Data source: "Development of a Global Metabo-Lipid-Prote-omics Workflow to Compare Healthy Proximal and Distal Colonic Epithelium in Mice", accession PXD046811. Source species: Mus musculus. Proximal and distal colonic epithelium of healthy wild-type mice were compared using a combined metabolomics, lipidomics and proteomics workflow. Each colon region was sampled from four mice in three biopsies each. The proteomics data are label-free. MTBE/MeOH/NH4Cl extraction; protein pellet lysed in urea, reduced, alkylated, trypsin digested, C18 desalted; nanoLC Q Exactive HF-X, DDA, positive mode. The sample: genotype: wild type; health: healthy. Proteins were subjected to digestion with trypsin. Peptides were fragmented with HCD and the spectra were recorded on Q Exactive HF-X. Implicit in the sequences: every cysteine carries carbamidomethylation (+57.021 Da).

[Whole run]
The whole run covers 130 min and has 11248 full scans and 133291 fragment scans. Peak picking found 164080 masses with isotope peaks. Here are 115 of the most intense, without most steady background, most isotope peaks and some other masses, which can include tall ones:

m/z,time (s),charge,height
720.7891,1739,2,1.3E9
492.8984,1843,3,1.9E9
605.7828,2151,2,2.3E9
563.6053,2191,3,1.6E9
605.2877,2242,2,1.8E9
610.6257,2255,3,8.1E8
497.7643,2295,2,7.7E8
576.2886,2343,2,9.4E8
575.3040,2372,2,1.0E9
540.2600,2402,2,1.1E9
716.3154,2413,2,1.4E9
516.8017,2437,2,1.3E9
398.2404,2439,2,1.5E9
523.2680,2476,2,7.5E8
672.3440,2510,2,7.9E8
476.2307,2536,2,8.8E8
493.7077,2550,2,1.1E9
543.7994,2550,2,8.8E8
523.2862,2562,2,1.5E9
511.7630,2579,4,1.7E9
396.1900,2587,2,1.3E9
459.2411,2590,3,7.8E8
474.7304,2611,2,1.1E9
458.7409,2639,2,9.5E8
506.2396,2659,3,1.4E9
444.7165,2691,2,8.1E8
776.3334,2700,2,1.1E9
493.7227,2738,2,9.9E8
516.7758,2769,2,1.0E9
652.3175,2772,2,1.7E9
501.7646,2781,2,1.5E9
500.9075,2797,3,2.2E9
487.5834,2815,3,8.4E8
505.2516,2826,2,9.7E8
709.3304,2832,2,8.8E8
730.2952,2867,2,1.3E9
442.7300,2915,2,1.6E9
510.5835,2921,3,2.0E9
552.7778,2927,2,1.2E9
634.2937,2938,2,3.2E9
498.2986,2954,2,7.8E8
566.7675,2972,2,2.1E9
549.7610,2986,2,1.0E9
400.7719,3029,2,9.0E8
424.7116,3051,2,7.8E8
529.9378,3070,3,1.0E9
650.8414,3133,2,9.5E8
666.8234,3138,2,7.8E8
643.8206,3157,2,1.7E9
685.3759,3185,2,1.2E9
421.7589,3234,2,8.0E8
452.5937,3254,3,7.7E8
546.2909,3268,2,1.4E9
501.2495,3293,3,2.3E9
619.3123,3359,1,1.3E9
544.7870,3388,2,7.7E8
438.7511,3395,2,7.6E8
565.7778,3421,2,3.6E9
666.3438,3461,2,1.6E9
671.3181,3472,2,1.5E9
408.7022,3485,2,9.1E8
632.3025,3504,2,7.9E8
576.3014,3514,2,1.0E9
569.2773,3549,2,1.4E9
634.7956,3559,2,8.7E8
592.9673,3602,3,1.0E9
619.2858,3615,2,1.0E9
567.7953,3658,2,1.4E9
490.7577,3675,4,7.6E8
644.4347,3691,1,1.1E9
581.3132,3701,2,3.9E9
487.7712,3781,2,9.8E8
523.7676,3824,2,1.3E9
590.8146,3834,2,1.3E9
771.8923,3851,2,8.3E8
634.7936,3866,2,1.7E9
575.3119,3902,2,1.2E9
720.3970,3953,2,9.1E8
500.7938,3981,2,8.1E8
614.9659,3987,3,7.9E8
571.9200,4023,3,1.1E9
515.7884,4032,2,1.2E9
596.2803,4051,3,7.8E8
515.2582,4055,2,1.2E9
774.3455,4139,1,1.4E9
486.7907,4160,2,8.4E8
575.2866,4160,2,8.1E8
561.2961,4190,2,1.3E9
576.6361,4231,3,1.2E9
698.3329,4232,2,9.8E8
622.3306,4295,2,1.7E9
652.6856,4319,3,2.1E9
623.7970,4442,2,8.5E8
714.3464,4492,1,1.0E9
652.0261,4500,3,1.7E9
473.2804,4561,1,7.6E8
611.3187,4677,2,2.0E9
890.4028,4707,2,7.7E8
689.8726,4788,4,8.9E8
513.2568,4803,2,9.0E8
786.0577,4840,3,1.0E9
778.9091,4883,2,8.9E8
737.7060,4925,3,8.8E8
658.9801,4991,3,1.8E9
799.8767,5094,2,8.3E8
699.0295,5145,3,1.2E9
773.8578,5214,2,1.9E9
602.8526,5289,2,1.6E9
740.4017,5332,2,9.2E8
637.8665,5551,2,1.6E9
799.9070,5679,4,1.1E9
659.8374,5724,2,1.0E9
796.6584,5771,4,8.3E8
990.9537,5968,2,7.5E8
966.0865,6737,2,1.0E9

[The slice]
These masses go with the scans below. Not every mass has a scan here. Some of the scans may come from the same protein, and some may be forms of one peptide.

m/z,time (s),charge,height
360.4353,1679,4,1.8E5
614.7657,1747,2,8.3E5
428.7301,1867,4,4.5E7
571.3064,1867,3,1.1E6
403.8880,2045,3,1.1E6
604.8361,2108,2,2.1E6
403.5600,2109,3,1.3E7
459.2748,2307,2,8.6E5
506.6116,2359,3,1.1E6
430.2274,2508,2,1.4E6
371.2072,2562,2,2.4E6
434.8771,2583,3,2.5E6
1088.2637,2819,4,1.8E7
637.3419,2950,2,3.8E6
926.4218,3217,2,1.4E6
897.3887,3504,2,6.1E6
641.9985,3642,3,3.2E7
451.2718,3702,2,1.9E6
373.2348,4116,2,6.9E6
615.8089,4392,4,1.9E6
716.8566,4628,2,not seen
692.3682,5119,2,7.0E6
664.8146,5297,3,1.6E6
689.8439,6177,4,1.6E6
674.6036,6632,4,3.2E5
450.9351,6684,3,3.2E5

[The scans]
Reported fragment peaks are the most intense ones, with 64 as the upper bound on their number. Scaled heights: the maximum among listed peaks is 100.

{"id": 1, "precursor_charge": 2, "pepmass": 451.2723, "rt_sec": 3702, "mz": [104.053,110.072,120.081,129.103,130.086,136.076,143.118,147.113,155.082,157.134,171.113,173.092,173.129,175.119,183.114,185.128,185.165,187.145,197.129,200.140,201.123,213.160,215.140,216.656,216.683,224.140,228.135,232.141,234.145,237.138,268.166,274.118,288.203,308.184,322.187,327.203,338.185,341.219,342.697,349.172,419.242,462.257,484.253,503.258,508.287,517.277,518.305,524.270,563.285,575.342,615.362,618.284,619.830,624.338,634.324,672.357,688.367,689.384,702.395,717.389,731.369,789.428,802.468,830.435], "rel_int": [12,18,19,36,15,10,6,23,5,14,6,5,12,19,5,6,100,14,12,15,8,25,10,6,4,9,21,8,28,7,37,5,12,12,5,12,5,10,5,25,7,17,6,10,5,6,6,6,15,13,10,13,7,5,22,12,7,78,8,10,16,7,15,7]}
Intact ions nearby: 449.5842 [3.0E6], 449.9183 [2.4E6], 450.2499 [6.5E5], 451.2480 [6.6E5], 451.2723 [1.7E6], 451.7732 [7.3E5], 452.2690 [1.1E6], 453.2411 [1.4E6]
Candidate: VINLIDSK
P(correct): 99%
Peaks accounted for:
129.10,y1-18
130.09,y1-17
147.11,y1
185.17,a2
213.16,b2
234.15,y2
327.20,b3
341.22,internal INL
349.17,y3
462.26,y4
575.34,y5
672.36,y6-17
689.38,y6
802.47,y7

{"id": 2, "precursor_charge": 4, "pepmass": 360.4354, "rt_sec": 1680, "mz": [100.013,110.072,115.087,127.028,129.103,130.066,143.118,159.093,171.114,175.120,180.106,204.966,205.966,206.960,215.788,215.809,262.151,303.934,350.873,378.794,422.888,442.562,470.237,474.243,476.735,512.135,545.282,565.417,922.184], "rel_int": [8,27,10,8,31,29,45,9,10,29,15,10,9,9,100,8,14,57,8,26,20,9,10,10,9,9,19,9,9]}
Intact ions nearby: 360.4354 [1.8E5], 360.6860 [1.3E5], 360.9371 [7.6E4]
Candidate: KVAHGGTWDQPSR
P(correct): 90%
Peaks accounted for:
110.07,imm. H
159.09,imm. W
175.12,y1
180.11,y3(2+)
262.15,y2
470.24,y4-17
476.74,b9(2+)

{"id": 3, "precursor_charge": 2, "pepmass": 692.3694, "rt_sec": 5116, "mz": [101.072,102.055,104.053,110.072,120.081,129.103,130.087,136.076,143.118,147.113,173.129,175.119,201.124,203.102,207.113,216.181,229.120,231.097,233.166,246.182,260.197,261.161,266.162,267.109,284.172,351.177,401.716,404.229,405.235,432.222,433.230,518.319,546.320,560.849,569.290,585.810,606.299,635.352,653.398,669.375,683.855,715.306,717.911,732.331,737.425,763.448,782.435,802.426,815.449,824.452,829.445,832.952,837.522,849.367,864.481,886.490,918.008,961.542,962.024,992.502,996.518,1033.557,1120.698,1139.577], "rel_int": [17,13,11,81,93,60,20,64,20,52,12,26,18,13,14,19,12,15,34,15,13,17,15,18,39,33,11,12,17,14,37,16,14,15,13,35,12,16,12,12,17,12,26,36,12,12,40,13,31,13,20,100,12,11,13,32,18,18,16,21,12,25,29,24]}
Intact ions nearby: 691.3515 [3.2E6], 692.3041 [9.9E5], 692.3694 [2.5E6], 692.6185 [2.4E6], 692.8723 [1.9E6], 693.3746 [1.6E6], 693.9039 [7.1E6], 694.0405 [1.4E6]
Candidate: VNHFAPEELTVK
P(correct): 99%
Peaks accounted for:
102.06,imm. E
110.07,imm. H
120.08,imm. F
129.10,y1-18
130.09,y1-17
147.11,y1
246.18,y2
351.18,b3
569.29,b5
585.81,y10(2+)
683.86,precursor-17(2+)
815.45,y7
886.49,y8
1033.56,y9

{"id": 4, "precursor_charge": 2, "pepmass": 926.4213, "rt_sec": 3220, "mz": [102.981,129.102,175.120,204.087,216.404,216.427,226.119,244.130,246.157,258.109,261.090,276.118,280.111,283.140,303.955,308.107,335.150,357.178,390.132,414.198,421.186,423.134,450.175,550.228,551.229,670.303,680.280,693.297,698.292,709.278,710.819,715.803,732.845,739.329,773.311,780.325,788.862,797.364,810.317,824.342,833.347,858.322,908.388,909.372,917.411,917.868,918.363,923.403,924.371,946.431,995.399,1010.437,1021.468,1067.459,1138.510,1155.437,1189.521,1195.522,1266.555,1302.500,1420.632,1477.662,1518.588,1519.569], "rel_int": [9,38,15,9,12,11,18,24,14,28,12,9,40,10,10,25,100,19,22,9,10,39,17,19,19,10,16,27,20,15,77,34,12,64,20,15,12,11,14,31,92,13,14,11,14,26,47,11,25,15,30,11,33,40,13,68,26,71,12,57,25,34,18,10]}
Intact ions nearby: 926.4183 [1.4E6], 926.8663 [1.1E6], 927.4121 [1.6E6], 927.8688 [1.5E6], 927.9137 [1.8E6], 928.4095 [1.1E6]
Candidate: TSSVGPGAGAGSVMGCTEAR
P(correct): 99%
Peaks accounted for:
175.12,y1
226.12,internal PGA
244.13,internal SVG
246.16,y2
258.11,b3-18
276.12,b3
283.14,internal GPGA
357.18,b4-18
414.20,b5-18
693.30,y6
710.82,y15(2+)
739.33,y16(2+)
788.86,y17(2+)
824.34,y7
917.41,precursor-18(2+)
923.40,y8
1010.44,y9
1067.46,y10
1138.51,y11
1195.52,y12
1266.56,y13
1420.63,y15
1477.66,b17
Looks chimeric with: CFDKFCANTCVDCR, 2+, precursor 926.86. Ions: b2 308.11, y2 335.15, b3 423.13, y3 450.18, b4 551.23, b5 698.29, y5 709.28, b6 858.32, y7 924.37, y8 995.40, y9 1155.44, y10 1302.50, b12 1518.59

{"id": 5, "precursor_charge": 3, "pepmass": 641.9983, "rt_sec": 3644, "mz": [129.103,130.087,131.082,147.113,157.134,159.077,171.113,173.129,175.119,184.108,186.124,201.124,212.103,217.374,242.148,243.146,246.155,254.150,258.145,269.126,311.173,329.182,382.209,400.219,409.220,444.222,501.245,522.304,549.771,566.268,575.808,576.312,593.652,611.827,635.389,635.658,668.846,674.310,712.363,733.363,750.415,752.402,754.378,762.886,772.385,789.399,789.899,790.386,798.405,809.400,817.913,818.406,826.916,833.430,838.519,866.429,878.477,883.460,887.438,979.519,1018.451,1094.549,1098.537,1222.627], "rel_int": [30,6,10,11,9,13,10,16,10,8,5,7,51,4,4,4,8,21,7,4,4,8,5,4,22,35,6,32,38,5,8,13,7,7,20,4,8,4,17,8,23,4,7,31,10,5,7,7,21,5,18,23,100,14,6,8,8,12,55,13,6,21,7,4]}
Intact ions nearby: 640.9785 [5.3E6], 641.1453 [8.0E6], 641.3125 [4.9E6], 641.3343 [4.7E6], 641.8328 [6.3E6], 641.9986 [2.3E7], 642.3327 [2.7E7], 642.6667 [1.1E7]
Candidate: ASIGATSNKDTQDILYAR
P(correct): 99%
Peaks accounted for:
131.08,a2
159.08,b2
171.11,internal IG
173.13,internal SI-28
175.12,y1
201.12,internal SI
242.15,internal IGA
243.15,internal NK
246.16,y2
254.15,b3-18
258.15,internal SIG
311.17,b4-18
329.18,b4
382.21,b5-18
400.22,b5
409.22,y3
522.30,y4
611.83,y10(2+)
635.39,y5
668.85,y11(2+)
712.36,y12(2+)
750.42,y6
754.38,y13-17(2+)
762.89,y13(2+)
789.40,y14-18(2+)
789.90,y14-17(2+)
798.41,y14(2+)
817.91,y15-18(2+)
818.41,y15-17(2+)
826.92,y15(2+)
866.43,b17-18(2+)
878.48,y7
883.46,y16(2+)
979.52,y8
1094.55,y9
Looks chimeric with: AIPNPGPFANER, 2+, precursor 641.83. Ions: y6 733.36, y7 790.39, y8 887.44, y10 1098.54

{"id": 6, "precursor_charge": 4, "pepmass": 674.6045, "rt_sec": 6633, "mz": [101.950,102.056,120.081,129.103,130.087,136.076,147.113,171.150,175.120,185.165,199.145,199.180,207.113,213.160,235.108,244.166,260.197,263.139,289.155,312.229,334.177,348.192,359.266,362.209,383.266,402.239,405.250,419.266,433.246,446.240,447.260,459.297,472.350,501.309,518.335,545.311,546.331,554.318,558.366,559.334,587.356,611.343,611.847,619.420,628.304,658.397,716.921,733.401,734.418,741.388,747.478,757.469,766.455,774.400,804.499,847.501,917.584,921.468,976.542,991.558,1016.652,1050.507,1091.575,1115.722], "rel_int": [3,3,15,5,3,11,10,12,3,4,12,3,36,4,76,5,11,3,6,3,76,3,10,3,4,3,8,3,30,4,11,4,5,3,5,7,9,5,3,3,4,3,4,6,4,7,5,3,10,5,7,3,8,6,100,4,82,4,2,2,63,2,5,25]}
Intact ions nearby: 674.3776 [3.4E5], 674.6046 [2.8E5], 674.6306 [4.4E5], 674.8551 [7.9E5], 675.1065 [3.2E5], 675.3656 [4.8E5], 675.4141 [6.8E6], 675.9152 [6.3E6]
Candidate: NREEVIFDNLMLNPVSQLSHAIR
P(correct): 90%
Peaks accounted for:
102.06,imm. E
120.08,imm. F
175.12,y1
447.26,y8-18(2+)
545.31,y10-18(2+)
554.32,y10(2+)
611.34,y11(2+)
611.85,y11(2+)+i
628.30,b5
733.40,y13(2+)
741.39,b6
Looks chimeric with: AYVVLGQFLVLK, 2+, precursor 675.41. Ions: y1 147.11, b2 235.11, y2 260.20, b3 334.18, y3 359.27, b4 433.25, y4 472.35, b5 546.33, y5 619.42, y6 747.48, y7 804.50, y8 917.58, b9 991.56, y9 1016.65, y10 1115.72

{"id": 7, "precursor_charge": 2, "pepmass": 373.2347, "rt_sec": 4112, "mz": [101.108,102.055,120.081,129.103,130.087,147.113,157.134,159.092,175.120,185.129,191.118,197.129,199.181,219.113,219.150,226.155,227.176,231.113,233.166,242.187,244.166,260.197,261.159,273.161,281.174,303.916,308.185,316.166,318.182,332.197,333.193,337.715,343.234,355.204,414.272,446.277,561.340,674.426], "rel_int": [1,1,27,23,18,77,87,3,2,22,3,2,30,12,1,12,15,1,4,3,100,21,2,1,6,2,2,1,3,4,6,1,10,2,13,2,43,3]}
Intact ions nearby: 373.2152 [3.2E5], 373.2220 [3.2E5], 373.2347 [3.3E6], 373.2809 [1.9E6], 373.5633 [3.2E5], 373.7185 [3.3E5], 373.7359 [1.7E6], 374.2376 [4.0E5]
Candidate: ALFAVPK
P(correct): 99%
Peaks accounted for:
101.11,imm. K
120.08,imm. F
129.10,y1-18
130.09,y1-17
147.11,y1
157.13,a2
185.13,b2
191.12,internal FA-28
197.13,internal VP
219.11,internal FA
226.16,y2-18
233.17,internal LF-28
244.17,y2
261.16,internal LF
281.17,y5(2+)
318.18,internal FAV
332.20,b3
337.72,y6(2+)
343.23,y3
414.27,y4
561.34,y5
674.43,y6

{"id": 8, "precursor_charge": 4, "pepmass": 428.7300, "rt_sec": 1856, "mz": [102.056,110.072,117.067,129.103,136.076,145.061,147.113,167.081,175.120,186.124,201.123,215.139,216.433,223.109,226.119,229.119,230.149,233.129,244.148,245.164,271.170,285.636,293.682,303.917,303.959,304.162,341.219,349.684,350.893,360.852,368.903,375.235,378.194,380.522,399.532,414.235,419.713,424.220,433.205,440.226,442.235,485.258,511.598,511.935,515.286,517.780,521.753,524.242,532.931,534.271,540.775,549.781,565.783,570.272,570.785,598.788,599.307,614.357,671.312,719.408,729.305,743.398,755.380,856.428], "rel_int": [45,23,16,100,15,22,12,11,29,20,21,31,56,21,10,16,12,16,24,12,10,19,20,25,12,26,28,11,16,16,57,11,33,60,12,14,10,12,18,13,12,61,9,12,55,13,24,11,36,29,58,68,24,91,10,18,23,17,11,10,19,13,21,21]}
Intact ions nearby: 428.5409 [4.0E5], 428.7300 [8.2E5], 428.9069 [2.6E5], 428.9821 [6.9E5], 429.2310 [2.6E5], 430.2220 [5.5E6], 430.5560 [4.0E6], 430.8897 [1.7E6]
Candidate: TKEGVVEITGKHEER
P(correct): 99%
Peaks accounted for:
102.06,imm. E
110.07,imm. H
175.12,y1
230.15,b2
285.64,y4(2+)
304.16,y2
349.68,y5(2+)
378.19,y6(2+)
414.24,internal KEGV
419.71,y7-18(2+)
424.22,precursor-18(4+)
433.21,y3
485.26,y8(2+)
515.29,b5
540.78,y9-18(2+)
549.78,y9(2+)
570.27,y4
599.31,y10(2+)
614.36,b6
743.40,b7
755.38,y6
856.43,y7

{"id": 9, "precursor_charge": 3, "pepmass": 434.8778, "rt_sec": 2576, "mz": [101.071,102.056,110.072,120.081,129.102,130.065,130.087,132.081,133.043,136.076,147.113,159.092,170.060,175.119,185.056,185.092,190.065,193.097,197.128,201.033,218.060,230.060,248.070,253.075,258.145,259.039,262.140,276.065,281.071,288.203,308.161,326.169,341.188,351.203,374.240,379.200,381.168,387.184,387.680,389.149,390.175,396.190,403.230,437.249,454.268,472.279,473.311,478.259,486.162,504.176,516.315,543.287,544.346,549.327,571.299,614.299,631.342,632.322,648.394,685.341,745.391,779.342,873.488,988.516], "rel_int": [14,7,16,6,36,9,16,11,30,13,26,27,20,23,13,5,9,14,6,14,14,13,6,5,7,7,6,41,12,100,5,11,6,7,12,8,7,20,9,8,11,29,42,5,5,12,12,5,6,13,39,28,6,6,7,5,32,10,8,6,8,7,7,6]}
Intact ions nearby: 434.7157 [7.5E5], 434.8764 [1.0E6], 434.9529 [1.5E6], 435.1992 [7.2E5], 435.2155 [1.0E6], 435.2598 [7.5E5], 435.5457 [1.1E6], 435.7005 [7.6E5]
Candidate: GCPDKLCPLDK
P(correct): 99%
Peaks accounted for:
129.10,y1-18
130.09,y1-17
133.04,imm. C(cam)
147.11,y1
190.07,a2
218.06,b2
262.14,y2
437.25,y7(2+)
454.27,y4-18
472.28,y4
543.29,y9(2+)
614.30,y5-18
745.39,y6
873.49,y7
988.52,y8

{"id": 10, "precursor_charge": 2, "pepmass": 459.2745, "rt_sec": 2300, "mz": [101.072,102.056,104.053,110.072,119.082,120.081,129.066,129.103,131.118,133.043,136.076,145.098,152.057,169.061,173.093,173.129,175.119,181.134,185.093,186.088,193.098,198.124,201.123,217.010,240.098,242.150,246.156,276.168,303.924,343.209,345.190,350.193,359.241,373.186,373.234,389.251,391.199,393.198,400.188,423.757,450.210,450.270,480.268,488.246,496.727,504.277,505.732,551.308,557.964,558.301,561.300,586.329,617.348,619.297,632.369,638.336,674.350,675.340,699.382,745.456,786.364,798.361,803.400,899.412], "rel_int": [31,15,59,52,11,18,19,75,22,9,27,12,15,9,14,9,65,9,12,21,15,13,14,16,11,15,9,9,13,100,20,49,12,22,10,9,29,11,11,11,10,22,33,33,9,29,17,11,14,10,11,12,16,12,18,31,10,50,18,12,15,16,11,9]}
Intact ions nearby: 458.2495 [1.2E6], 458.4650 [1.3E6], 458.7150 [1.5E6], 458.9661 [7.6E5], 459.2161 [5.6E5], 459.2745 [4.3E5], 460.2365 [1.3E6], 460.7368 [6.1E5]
Candidate: TALDKTLR
P(correct): 90%
Peaks accounted for:
145.10,a2
173.09,b2
175.12,y1
373.23,y6(2+)
389.25,y3
450.27,precursor-18(2+)
632.37,y5
745.46,y6
Looks chimeric with: KFDPMGQQTCSAHPAR, 4+, precursor 458.46. Ions: y2 246.16, y3 343.21, b3 391.20, y4 480.27, y5 551.31, b5 619.30, y6 638.34, y8 899.41

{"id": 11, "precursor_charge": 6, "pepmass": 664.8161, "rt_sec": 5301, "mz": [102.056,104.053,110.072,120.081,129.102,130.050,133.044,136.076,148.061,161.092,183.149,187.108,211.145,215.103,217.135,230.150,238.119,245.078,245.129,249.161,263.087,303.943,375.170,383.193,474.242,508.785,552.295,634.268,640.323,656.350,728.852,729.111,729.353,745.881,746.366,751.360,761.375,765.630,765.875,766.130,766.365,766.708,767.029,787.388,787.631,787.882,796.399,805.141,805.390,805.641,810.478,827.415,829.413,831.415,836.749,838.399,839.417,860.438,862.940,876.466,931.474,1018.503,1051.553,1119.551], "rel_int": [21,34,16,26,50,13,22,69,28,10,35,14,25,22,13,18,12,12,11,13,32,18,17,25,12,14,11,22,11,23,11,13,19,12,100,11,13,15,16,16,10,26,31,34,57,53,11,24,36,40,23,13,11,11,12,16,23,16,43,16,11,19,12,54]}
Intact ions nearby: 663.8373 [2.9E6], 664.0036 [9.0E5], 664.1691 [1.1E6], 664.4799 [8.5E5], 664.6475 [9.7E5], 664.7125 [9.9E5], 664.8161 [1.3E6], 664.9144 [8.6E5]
Candidate: TCLVCMASFCQEHLRPHFDSPAFQDHPLQSPIR with an M+2 precursor
P(correct): 40%
Also possible: something else 60%
Peaks accounted for:
102.06,imm. E
104.05,imm. M
110.07,imm. H
120.08,imm. F
133.04,imm. C(cam)
375.17,b3
474.24,b4
634.27,b5
810.48,y7

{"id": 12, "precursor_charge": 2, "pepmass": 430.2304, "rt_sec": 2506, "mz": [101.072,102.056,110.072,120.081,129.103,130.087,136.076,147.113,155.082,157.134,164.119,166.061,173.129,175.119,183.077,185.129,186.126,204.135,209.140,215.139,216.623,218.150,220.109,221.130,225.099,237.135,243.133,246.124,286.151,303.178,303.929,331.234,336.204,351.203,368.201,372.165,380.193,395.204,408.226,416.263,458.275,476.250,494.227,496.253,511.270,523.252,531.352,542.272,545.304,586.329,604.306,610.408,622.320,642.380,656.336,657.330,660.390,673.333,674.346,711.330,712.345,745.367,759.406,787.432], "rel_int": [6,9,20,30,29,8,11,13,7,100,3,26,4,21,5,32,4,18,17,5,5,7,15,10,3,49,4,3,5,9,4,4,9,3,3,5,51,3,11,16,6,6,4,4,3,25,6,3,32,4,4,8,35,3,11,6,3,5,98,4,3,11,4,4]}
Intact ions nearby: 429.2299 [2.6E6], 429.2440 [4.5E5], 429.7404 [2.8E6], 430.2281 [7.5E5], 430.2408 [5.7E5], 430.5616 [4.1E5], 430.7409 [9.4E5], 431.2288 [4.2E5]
Candidate: none found

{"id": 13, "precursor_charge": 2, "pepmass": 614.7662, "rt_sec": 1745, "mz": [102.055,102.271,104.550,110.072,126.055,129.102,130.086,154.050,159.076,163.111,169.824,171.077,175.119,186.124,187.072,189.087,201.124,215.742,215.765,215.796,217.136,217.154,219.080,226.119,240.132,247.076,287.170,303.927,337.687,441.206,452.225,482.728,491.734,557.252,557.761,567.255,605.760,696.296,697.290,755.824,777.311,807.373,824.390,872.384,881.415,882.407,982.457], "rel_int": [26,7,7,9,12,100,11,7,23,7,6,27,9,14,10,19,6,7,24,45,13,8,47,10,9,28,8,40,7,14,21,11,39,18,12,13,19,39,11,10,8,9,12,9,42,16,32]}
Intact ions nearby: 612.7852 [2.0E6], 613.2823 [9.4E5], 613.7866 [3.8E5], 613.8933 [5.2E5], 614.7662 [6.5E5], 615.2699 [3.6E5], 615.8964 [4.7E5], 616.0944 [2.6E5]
Candidate: DMTGKEDNYR
P(correct): 99%
Peaks accounted for:
102.06,imm. E
159.08,internal TG
175.12,y1
186.12,internal GK
219.08,a2
247.08,b2
287.17,internal TGK
441.21,y7(2+)
452.23,y3
482.73,y8-18(2+)
491.73,y8(2+)
557.25,y9(2+)
567.26,y4
605.76,precursor-18(2+)
696.30,y5
777.31,b7
807.37,y6-17
824.39,y6
881.42,y7
982.46,y8

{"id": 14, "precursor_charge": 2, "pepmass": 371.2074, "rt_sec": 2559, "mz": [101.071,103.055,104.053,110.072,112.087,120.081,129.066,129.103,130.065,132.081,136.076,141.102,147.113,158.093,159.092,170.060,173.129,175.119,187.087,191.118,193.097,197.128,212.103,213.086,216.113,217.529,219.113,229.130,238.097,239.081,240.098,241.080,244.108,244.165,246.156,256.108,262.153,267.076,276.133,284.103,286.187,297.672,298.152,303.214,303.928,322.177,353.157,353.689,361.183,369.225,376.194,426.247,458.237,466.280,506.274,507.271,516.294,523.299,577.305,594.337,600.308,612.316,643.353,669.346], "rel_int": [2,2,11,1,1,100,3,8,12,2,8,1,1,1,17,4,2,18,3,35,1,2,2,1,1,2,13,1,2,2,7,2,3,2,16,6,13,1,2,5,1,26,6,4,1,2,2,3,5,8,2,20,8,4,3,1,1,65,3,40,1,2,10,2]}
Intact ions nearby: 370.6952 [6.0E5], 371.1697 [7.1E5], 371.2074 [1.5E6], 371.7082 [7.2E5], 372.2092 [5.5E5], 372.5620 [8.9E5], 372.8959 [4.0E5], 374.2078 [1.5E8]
Candidate: no peptide assigned

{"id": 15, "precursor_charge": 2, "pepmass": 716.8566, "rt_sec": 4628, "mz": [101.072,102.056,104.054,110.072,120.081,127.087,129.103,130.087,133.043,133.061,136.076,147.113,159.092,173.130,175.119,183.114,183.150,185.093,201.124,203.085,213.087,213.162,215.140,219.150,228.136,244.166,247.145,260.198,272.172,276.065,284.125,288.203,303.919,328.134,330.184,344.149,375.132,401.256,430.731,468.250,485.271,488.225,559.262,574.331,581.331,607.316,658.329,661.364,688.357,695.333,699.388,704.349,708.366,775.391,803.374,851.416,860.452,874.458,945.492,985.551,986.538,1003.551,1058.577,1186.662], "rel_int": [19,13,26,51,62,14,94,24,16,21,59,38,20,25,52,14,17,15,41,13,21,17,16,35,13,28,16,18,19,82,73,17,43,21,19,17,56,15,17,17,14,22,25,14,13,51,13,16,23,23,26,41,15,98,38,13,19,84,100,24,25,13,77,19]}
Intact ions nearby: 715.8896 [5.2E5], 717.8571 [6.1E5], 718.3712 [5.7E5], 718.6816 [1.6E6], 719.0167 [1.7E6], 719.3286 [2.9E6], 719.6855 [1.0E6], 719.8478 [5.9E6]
Candidate: DCVLAVACQQLR
P(correct): 99%
Peaks accounted for:
101.07,imm. Q
133.04,imm. C(cam)
175.12,y1
276.07,b2
288.20,y2
375.13,b3
488.23,b4
559.26,b5
658.33,b6
704.35,y5
775.39,y6
874.46,y7
945.49,y8
1058.58,y9

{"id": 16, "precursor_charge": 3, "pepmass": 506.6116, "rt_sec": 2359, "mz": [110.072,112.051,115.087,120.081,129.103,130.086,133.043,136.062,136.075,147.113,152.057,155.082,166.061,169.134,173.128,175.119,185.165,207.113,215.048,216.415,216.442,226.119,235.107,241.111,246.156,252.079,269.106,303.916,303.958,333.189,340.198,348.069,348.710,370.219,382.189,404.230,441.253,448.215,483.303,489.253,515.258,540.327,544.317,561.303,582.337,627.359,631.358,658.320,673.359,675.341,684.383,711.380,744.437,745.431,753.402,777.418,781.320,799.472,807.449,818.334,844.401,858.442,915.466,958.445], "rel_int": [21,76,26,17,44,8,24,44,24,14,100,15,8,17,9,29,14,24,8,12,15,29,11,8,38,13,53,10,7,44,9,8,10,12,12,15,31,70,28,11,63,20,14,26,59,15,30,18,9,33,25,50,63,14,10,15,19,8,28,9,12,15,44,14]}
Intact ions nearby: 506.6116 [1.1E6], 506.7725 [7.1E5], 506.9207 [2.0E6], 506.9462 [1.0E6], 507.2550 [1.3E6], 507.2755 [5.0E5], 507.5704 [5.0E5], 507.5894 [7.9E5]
Candidate: SLRPQPQPVPGDAR
P(correct): 90%
Peaks accounted for:
173.13,a2
175.12,y1
246.16,y2
340.20,b6(2+)
404.23,b7(2+)
515.26,y5
582.34,b5
711.38,y7
807.45,b7
Looks chimeric with: NRVIGSGCNLDSAR, 3+, precursor 506.92. Ions: y3 333.19, b3 370.22, y4 448.22, b4 483.30, b5 540.33, y5 561.30, b6 627.36, y6 675.34, b7 684.38

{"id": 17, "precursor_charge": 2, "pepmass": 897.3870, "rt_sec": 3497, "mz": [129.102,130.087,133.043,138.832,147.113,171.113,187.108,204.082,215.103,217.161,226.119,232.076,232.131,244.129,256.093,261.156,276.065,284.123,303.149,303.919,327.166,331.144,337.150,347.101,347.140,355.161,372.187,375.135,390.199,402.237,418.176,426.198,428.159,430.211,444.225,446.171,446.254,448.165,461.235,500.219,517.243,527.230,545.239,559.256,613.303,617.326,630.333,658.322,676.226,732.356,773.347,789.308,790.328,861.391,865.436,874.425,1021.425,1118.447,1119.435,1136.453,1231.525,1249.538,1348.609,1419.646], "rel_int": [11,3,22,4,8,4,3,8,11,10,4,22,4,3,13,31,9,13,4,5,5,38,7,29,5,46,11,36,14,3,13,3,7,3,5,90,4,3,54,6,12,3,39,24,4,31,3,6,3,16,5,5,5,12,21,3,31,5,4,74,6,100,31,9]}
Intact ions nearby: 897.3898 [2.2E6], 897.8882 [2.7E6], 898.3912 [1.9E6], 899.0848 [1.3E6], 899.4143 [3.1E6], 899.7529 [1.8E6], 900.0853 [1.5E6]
Candidate: VDCAVLDCEDGVAENK
P(correct): 99%
Peaks accounted for:
129.10,y1-18
130.09,y1-17
133.04,imm. C(cam)
147.11,y1
171.11,internal AV
187.11,a2
204.08,internal CA-28
215.10,b2
232.08,internal CA
244.13,y2-17
261.16,y2
276.07,internal DC
331.14,internal CAV
347.10,internal DCA
347.14,a3
372.19,y3-18
375.14,b3
390.20,y3
418.18,a4
428.16,b4-18
444.23,internal CAVL
446.17,b4
461.24,y4
517.24,a5
527.23,b5-18
545.24,b5
617.33,y6
630.33,a6
658.32,b6
732.36,y7
773.35,b7
861.39,y8
1021.43,y9
1118.45,y10-18
1119.44,y10-17
1136.45,y10
1231.53,y11-18
1249.54,y11
1348.61,y12
1419.65,y13

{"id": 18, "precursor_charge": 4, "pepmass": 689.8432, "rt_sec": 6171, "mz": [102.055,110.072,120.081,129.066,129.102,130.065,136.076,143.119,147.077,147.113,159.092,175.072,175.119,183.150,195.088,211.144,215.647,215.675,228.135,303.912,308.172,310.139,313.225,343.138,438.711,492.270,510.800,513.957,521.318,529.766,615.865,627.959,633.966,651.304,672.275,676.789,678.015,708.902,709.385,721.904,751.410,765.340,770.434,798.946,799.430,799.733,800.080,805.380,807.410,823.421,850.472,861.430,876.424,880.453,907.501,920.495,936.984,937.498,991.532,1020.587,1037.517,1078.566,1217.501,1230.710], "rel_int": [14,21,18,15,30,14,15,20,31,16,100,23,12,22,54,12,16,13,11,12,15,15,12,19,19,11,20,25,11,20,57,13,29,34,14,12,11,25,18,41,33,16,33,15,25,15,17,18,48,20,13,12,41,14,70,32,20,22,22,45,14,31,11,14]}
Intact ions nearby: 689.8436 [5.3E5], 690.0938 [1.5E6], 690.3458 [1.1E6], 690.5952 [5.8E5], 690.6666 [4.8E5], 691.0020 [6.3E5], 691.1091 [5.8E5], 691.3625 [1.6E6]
Candidate: SSWWTHVEM[Oxidation]GPPDPILGVTEAFKR
P(correct): 99%
Peaks accounted for:
102.06,imm. E
110.07,imm. H
120.08,imm. F
147.08,a2
159.09,imm. W
175.07,b2
175.12,y1
183.15,internal PI-28
211.14,internal PI
310.14,internal PPD
343.14,b3-18
510.80,y9(2+)
513.96,y14(3+)
521.32,y4
615.87,y11(2+)
721.90,y13(2+)
751.41,y6
770.43,y14(2+)
798.95,y15(2+)
850.47,y7
861.43,b23(3+)
907.50,y8
936.98,y17(2+)
1020.59,y9
1217.50,b10
1230.71,y11

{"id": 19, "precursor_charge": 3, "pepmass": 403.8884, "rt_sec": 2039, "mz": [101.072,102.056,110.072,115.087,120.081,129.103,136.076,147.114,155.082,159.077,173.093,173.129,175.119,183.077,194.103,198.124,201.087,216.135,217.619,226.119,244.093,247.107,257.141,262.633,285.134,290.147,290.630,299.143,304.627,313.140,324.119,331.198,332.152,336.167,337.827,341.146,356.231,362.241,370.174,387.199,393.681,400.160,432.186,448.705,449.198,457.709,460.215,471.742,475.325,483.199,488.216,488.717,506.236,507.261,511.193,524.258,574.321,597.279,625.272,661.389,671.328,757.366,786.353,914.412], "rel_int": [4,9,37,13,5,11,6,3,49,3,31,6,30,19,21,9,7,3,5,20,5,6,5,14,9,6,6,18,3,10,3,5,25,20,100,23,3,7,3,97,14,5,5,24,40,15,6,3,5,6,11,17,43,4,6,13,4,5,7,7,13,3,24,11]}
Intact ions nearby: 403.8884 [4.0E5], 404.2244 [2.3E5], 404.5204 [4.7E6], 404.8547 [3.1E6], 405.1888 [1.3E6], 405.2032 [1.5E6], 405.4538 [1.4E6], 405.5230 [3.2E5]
Candidate: QYTGVN[Deamidated]AISKK
P(correct): 40%
Also possible: something else 60%
Peaks accounted for:
101.07,a1
129.10,y1-18
136.08,imm. Y
147.11,y1
331.20,y6(2+)
362.24,y3
432.19,b4-18
475.33,y4
661.39,y6

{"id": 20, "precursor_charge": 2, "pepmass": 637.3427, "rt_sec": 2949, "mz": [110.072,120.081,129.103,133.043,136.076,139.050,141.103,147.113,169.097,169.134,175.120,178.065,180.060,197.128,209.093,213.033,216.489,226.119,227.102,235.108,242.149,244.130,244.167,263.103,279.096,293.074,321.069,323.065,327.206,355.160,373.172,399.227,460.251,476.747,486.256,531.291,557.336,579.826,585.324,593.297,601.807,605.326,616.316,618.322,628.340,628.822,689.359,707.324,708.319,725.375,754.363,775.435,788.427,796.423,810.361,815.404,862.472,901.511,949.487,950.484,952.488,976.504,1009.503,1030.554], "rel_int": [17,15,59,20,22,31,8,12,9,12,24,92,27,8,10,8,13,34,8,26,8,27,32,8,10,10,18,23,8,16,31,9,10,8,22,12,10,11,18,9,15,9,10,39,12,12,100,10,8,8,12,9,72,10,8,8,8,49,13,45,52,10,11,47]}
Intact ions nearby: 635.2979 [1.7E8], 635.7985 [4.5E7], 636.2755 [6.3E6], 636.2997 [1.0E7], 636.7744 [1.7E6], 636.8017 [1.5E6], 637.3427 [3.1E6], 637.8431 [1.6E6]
Candidate: DKELVASAGLDR
P(correct): 99%
Peaks accounted for:
175.12,y1
226.12,b2-18
227.10,b2-17
242.15,internal AGL
244.13,b2
355.16,b3-18
373.17,b3
460.25,y4
486.26,b4
531.29,y5
579.83,y11(2+)
585.32,b5
618.32,y6
628.34,precursor-18(2+)
628.82,precursor-17(2+)
689.36,y7
788.43,y8
796.42,b8-18
901.51,y9
1030.55,y10

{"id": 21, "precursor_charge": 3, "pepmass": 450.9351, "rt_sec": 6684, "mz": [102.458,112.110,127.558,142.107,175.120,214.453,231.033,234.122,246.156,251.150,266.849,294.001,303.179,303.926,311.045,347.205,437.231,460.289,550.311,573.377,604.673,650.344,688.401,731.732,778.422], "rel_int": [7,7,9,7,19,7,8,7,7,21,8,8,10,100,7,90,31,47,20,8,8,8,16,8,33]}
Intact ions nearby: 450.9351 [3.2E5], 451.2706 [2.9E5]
Candidate: IHWLLDLITAR
P(correct): 99%
Peaks accounted for:
175.12,y1
246.16,y2
251.15,b2
347.21,y3
437.23,b3
460.29,y4
550.31,b4
573.38,y5
688.40,y6
778.42,b6

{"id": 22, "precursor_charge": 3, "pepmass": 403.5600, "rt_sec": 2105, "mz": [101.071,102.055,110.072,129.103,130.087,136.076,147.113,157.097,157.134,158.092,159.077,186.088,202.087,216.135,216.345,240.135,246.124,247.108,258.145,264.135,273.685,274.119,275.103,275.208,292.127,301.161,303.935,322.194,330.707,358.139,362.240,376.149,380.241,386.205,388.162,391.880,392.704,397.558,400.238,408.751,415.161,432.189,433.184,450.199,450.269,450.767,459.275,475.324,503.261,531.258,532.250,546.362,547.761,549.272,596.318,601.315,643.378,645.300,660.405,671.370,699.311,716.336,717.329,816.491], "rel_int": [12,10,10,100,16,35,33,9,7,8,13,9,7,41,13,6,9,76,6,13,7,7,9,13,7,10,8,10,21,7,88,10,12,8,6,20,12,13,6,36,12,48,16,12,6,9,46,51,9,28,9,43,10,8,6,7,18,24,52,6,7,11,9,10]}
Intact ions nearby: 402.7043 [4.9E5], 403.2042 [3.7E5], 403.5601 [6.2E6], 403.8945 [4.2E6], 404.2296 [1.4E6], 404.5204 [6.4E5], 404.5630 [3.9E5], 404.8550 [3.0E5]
Candidate: QYTGVNAISKK
P(correct): 99%
Peaks accounted for:
101.07,a1
129.10,y1-18
130.09,y1-17
136.08,imm. Y
147.11,y1
157.10,internal GV
158.09,internal NA-28
159.08,internal TG
186.09,internal NA
216.14,internal SK
240.14,internal TGV-18
258.15,internal TGV
264.14,a2
273.69,y5(2+)
274.12,b2-18
275.10,b2-17
275.21,y2
292.13,b2
322.19,y6-17(2+)
330.71,y6(2+)
362.24,y3
376.15,b3-17
380.24,y7(2+)
386.21,internal NAIS
397.56,precursor-18(3+)
400.24,y8-17(2+)
408.75,y8(2+)
432.19,b4-18
450.20,b4
450.27,y9-18(2+)
450.77,y9-17(2+)
459.28,y9(2+)
475.32,y4
531.26,b5-18
546.36,y5
549.27,b5
643.38,y6-17
645.30,b6-18
660.41,y6
716.34,b7-18
816.49,y8

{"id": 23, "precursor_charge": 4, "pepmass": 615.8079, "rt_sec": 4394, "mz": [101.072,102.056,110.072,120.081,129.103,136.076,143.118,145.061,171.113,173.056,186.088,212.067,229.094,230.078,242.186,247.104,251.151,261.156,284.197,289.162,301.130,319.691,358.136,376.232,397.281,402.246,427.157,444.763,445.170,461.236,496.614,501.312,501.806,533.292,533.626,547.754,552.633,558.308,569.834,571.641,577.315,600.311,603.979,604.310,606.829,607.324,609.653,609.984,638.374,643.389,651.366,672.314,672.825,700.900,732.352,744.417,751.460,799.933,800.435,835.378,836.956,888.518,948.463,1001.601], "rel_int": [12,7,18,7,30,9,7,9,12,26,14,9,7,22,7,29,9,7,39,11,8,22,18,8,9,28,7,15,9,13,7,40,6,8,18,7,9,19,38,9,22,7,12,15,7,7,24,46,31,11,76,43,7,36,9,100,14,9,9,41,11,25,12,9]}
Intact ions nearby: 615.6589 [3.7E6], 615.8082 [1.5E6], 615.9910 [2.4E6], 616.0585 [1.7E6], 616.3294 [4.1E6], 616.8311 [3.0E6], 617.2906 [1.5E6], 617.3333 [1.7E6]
Relative to scan 17, this peptide measures about 666.44 Da heavier. The peaks in common include scan 17's y2, y4 and y7.
Candidate: KIPSLKVDCAVLDCEDGVAENK
P(correct): 60%
Also possible: something else 40%
Peaks accounted for:
102.06,imm. E
129.10,y1-18
242.19,b2
261.16,y2
461.24,y4
732.35,y7
Looks chimeric with: GILLYGPPGCGK, 2+, precursor 616.33. Ions: b2 171.11, b3 284.20, b4 397.28, y7 672.31, y8 835.38, y9 948.46

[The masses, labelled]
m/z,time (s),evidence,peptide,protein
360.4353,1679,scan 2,KVAHGGTWDQPSR,Aldh3a1
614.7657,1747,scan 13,DMTGKEDNYR,Copg1
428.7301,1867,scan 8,TKEGVVEITGKHEER,Hspb1
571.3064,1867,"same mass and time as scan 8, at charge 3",TKEGVVEITGKHEER,Hspb1
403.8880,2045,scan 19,QYTGVN[Deamidated]AISKK (only a guess),"Actr3, if the peptide is right"
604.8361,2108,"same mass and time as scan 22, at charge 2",QYTGVNAISKK,Actr3
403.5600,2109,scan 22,QYTGVNAISKK,Actr3
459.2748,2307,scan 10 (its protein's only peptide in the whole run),TALDKTLR,Or8a1 (rests on one peptide)
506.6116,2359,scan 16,SLRPQPQPVPGDAR,Capn9
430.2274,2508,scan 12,unassigned,-
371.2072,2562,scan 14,unassigned,-
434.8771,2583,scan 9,GCPDKLCPLDK,Acp6
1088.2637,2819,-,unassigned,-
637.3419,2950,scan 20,DKELVASAGLDR,Wdr48
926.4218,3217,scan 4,TSSVGPGAGAGSVMGCTEAR,Gas1
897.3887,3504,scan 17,VDCAVLDCEDGVAENK,Clybl
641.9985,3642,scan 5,ASIGATSNKDTQDILYAR,Clybl
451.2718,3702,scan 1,VINLIDSK,Aldh3a1
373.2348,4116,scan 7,ALFAVPK,Nudt21
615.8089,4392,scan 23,KIPSLKVDCAVLDCEDGVAENK (uncertain),"Clybl, if the peptide is right"
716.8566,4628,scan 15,DCVLAVACQQLR,Tbcc
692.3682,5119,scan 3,VNHFAPEELTVK,Hspb1
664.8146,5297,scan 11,TCLVCMASFCQEHLRPHFDSPAFQDHPLQSPIR with an M+2 precursor (only a guess),"Trim25, if the peptide is right"
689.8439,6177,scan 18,SSWWTHVEM[Oxidation]GPPDPILGVTEAFKR,Got2
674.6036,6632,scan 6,NREEVIFDNLMLNPVSQLSHAIR,Cep170b
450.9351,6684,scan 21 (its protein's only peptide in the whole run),IHWLLDLITAR,Idua (rests on one peptide)

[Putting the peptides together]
- Scans 1 and 2: 2 peptides of Aldehyde dehydrogenase, dimeric NADP-preferring (Aldh3a1, P47739). These scans cover residues 294-314 of its 453 residues.
- Scans 3 and 8: 2 peptides of Heat shock protein beta-1 (Hspb1, P14602). These scans cover residues 105-131 of its 209 residues.
- Scans 5 and 17: 2 peptides of Citramalyl-CoA lyase, mitochondrial (Clybl, Q8R4N0). These scans cover residues 65-80 and 207-224 of its 338 residues. Scan 23 may belong here too.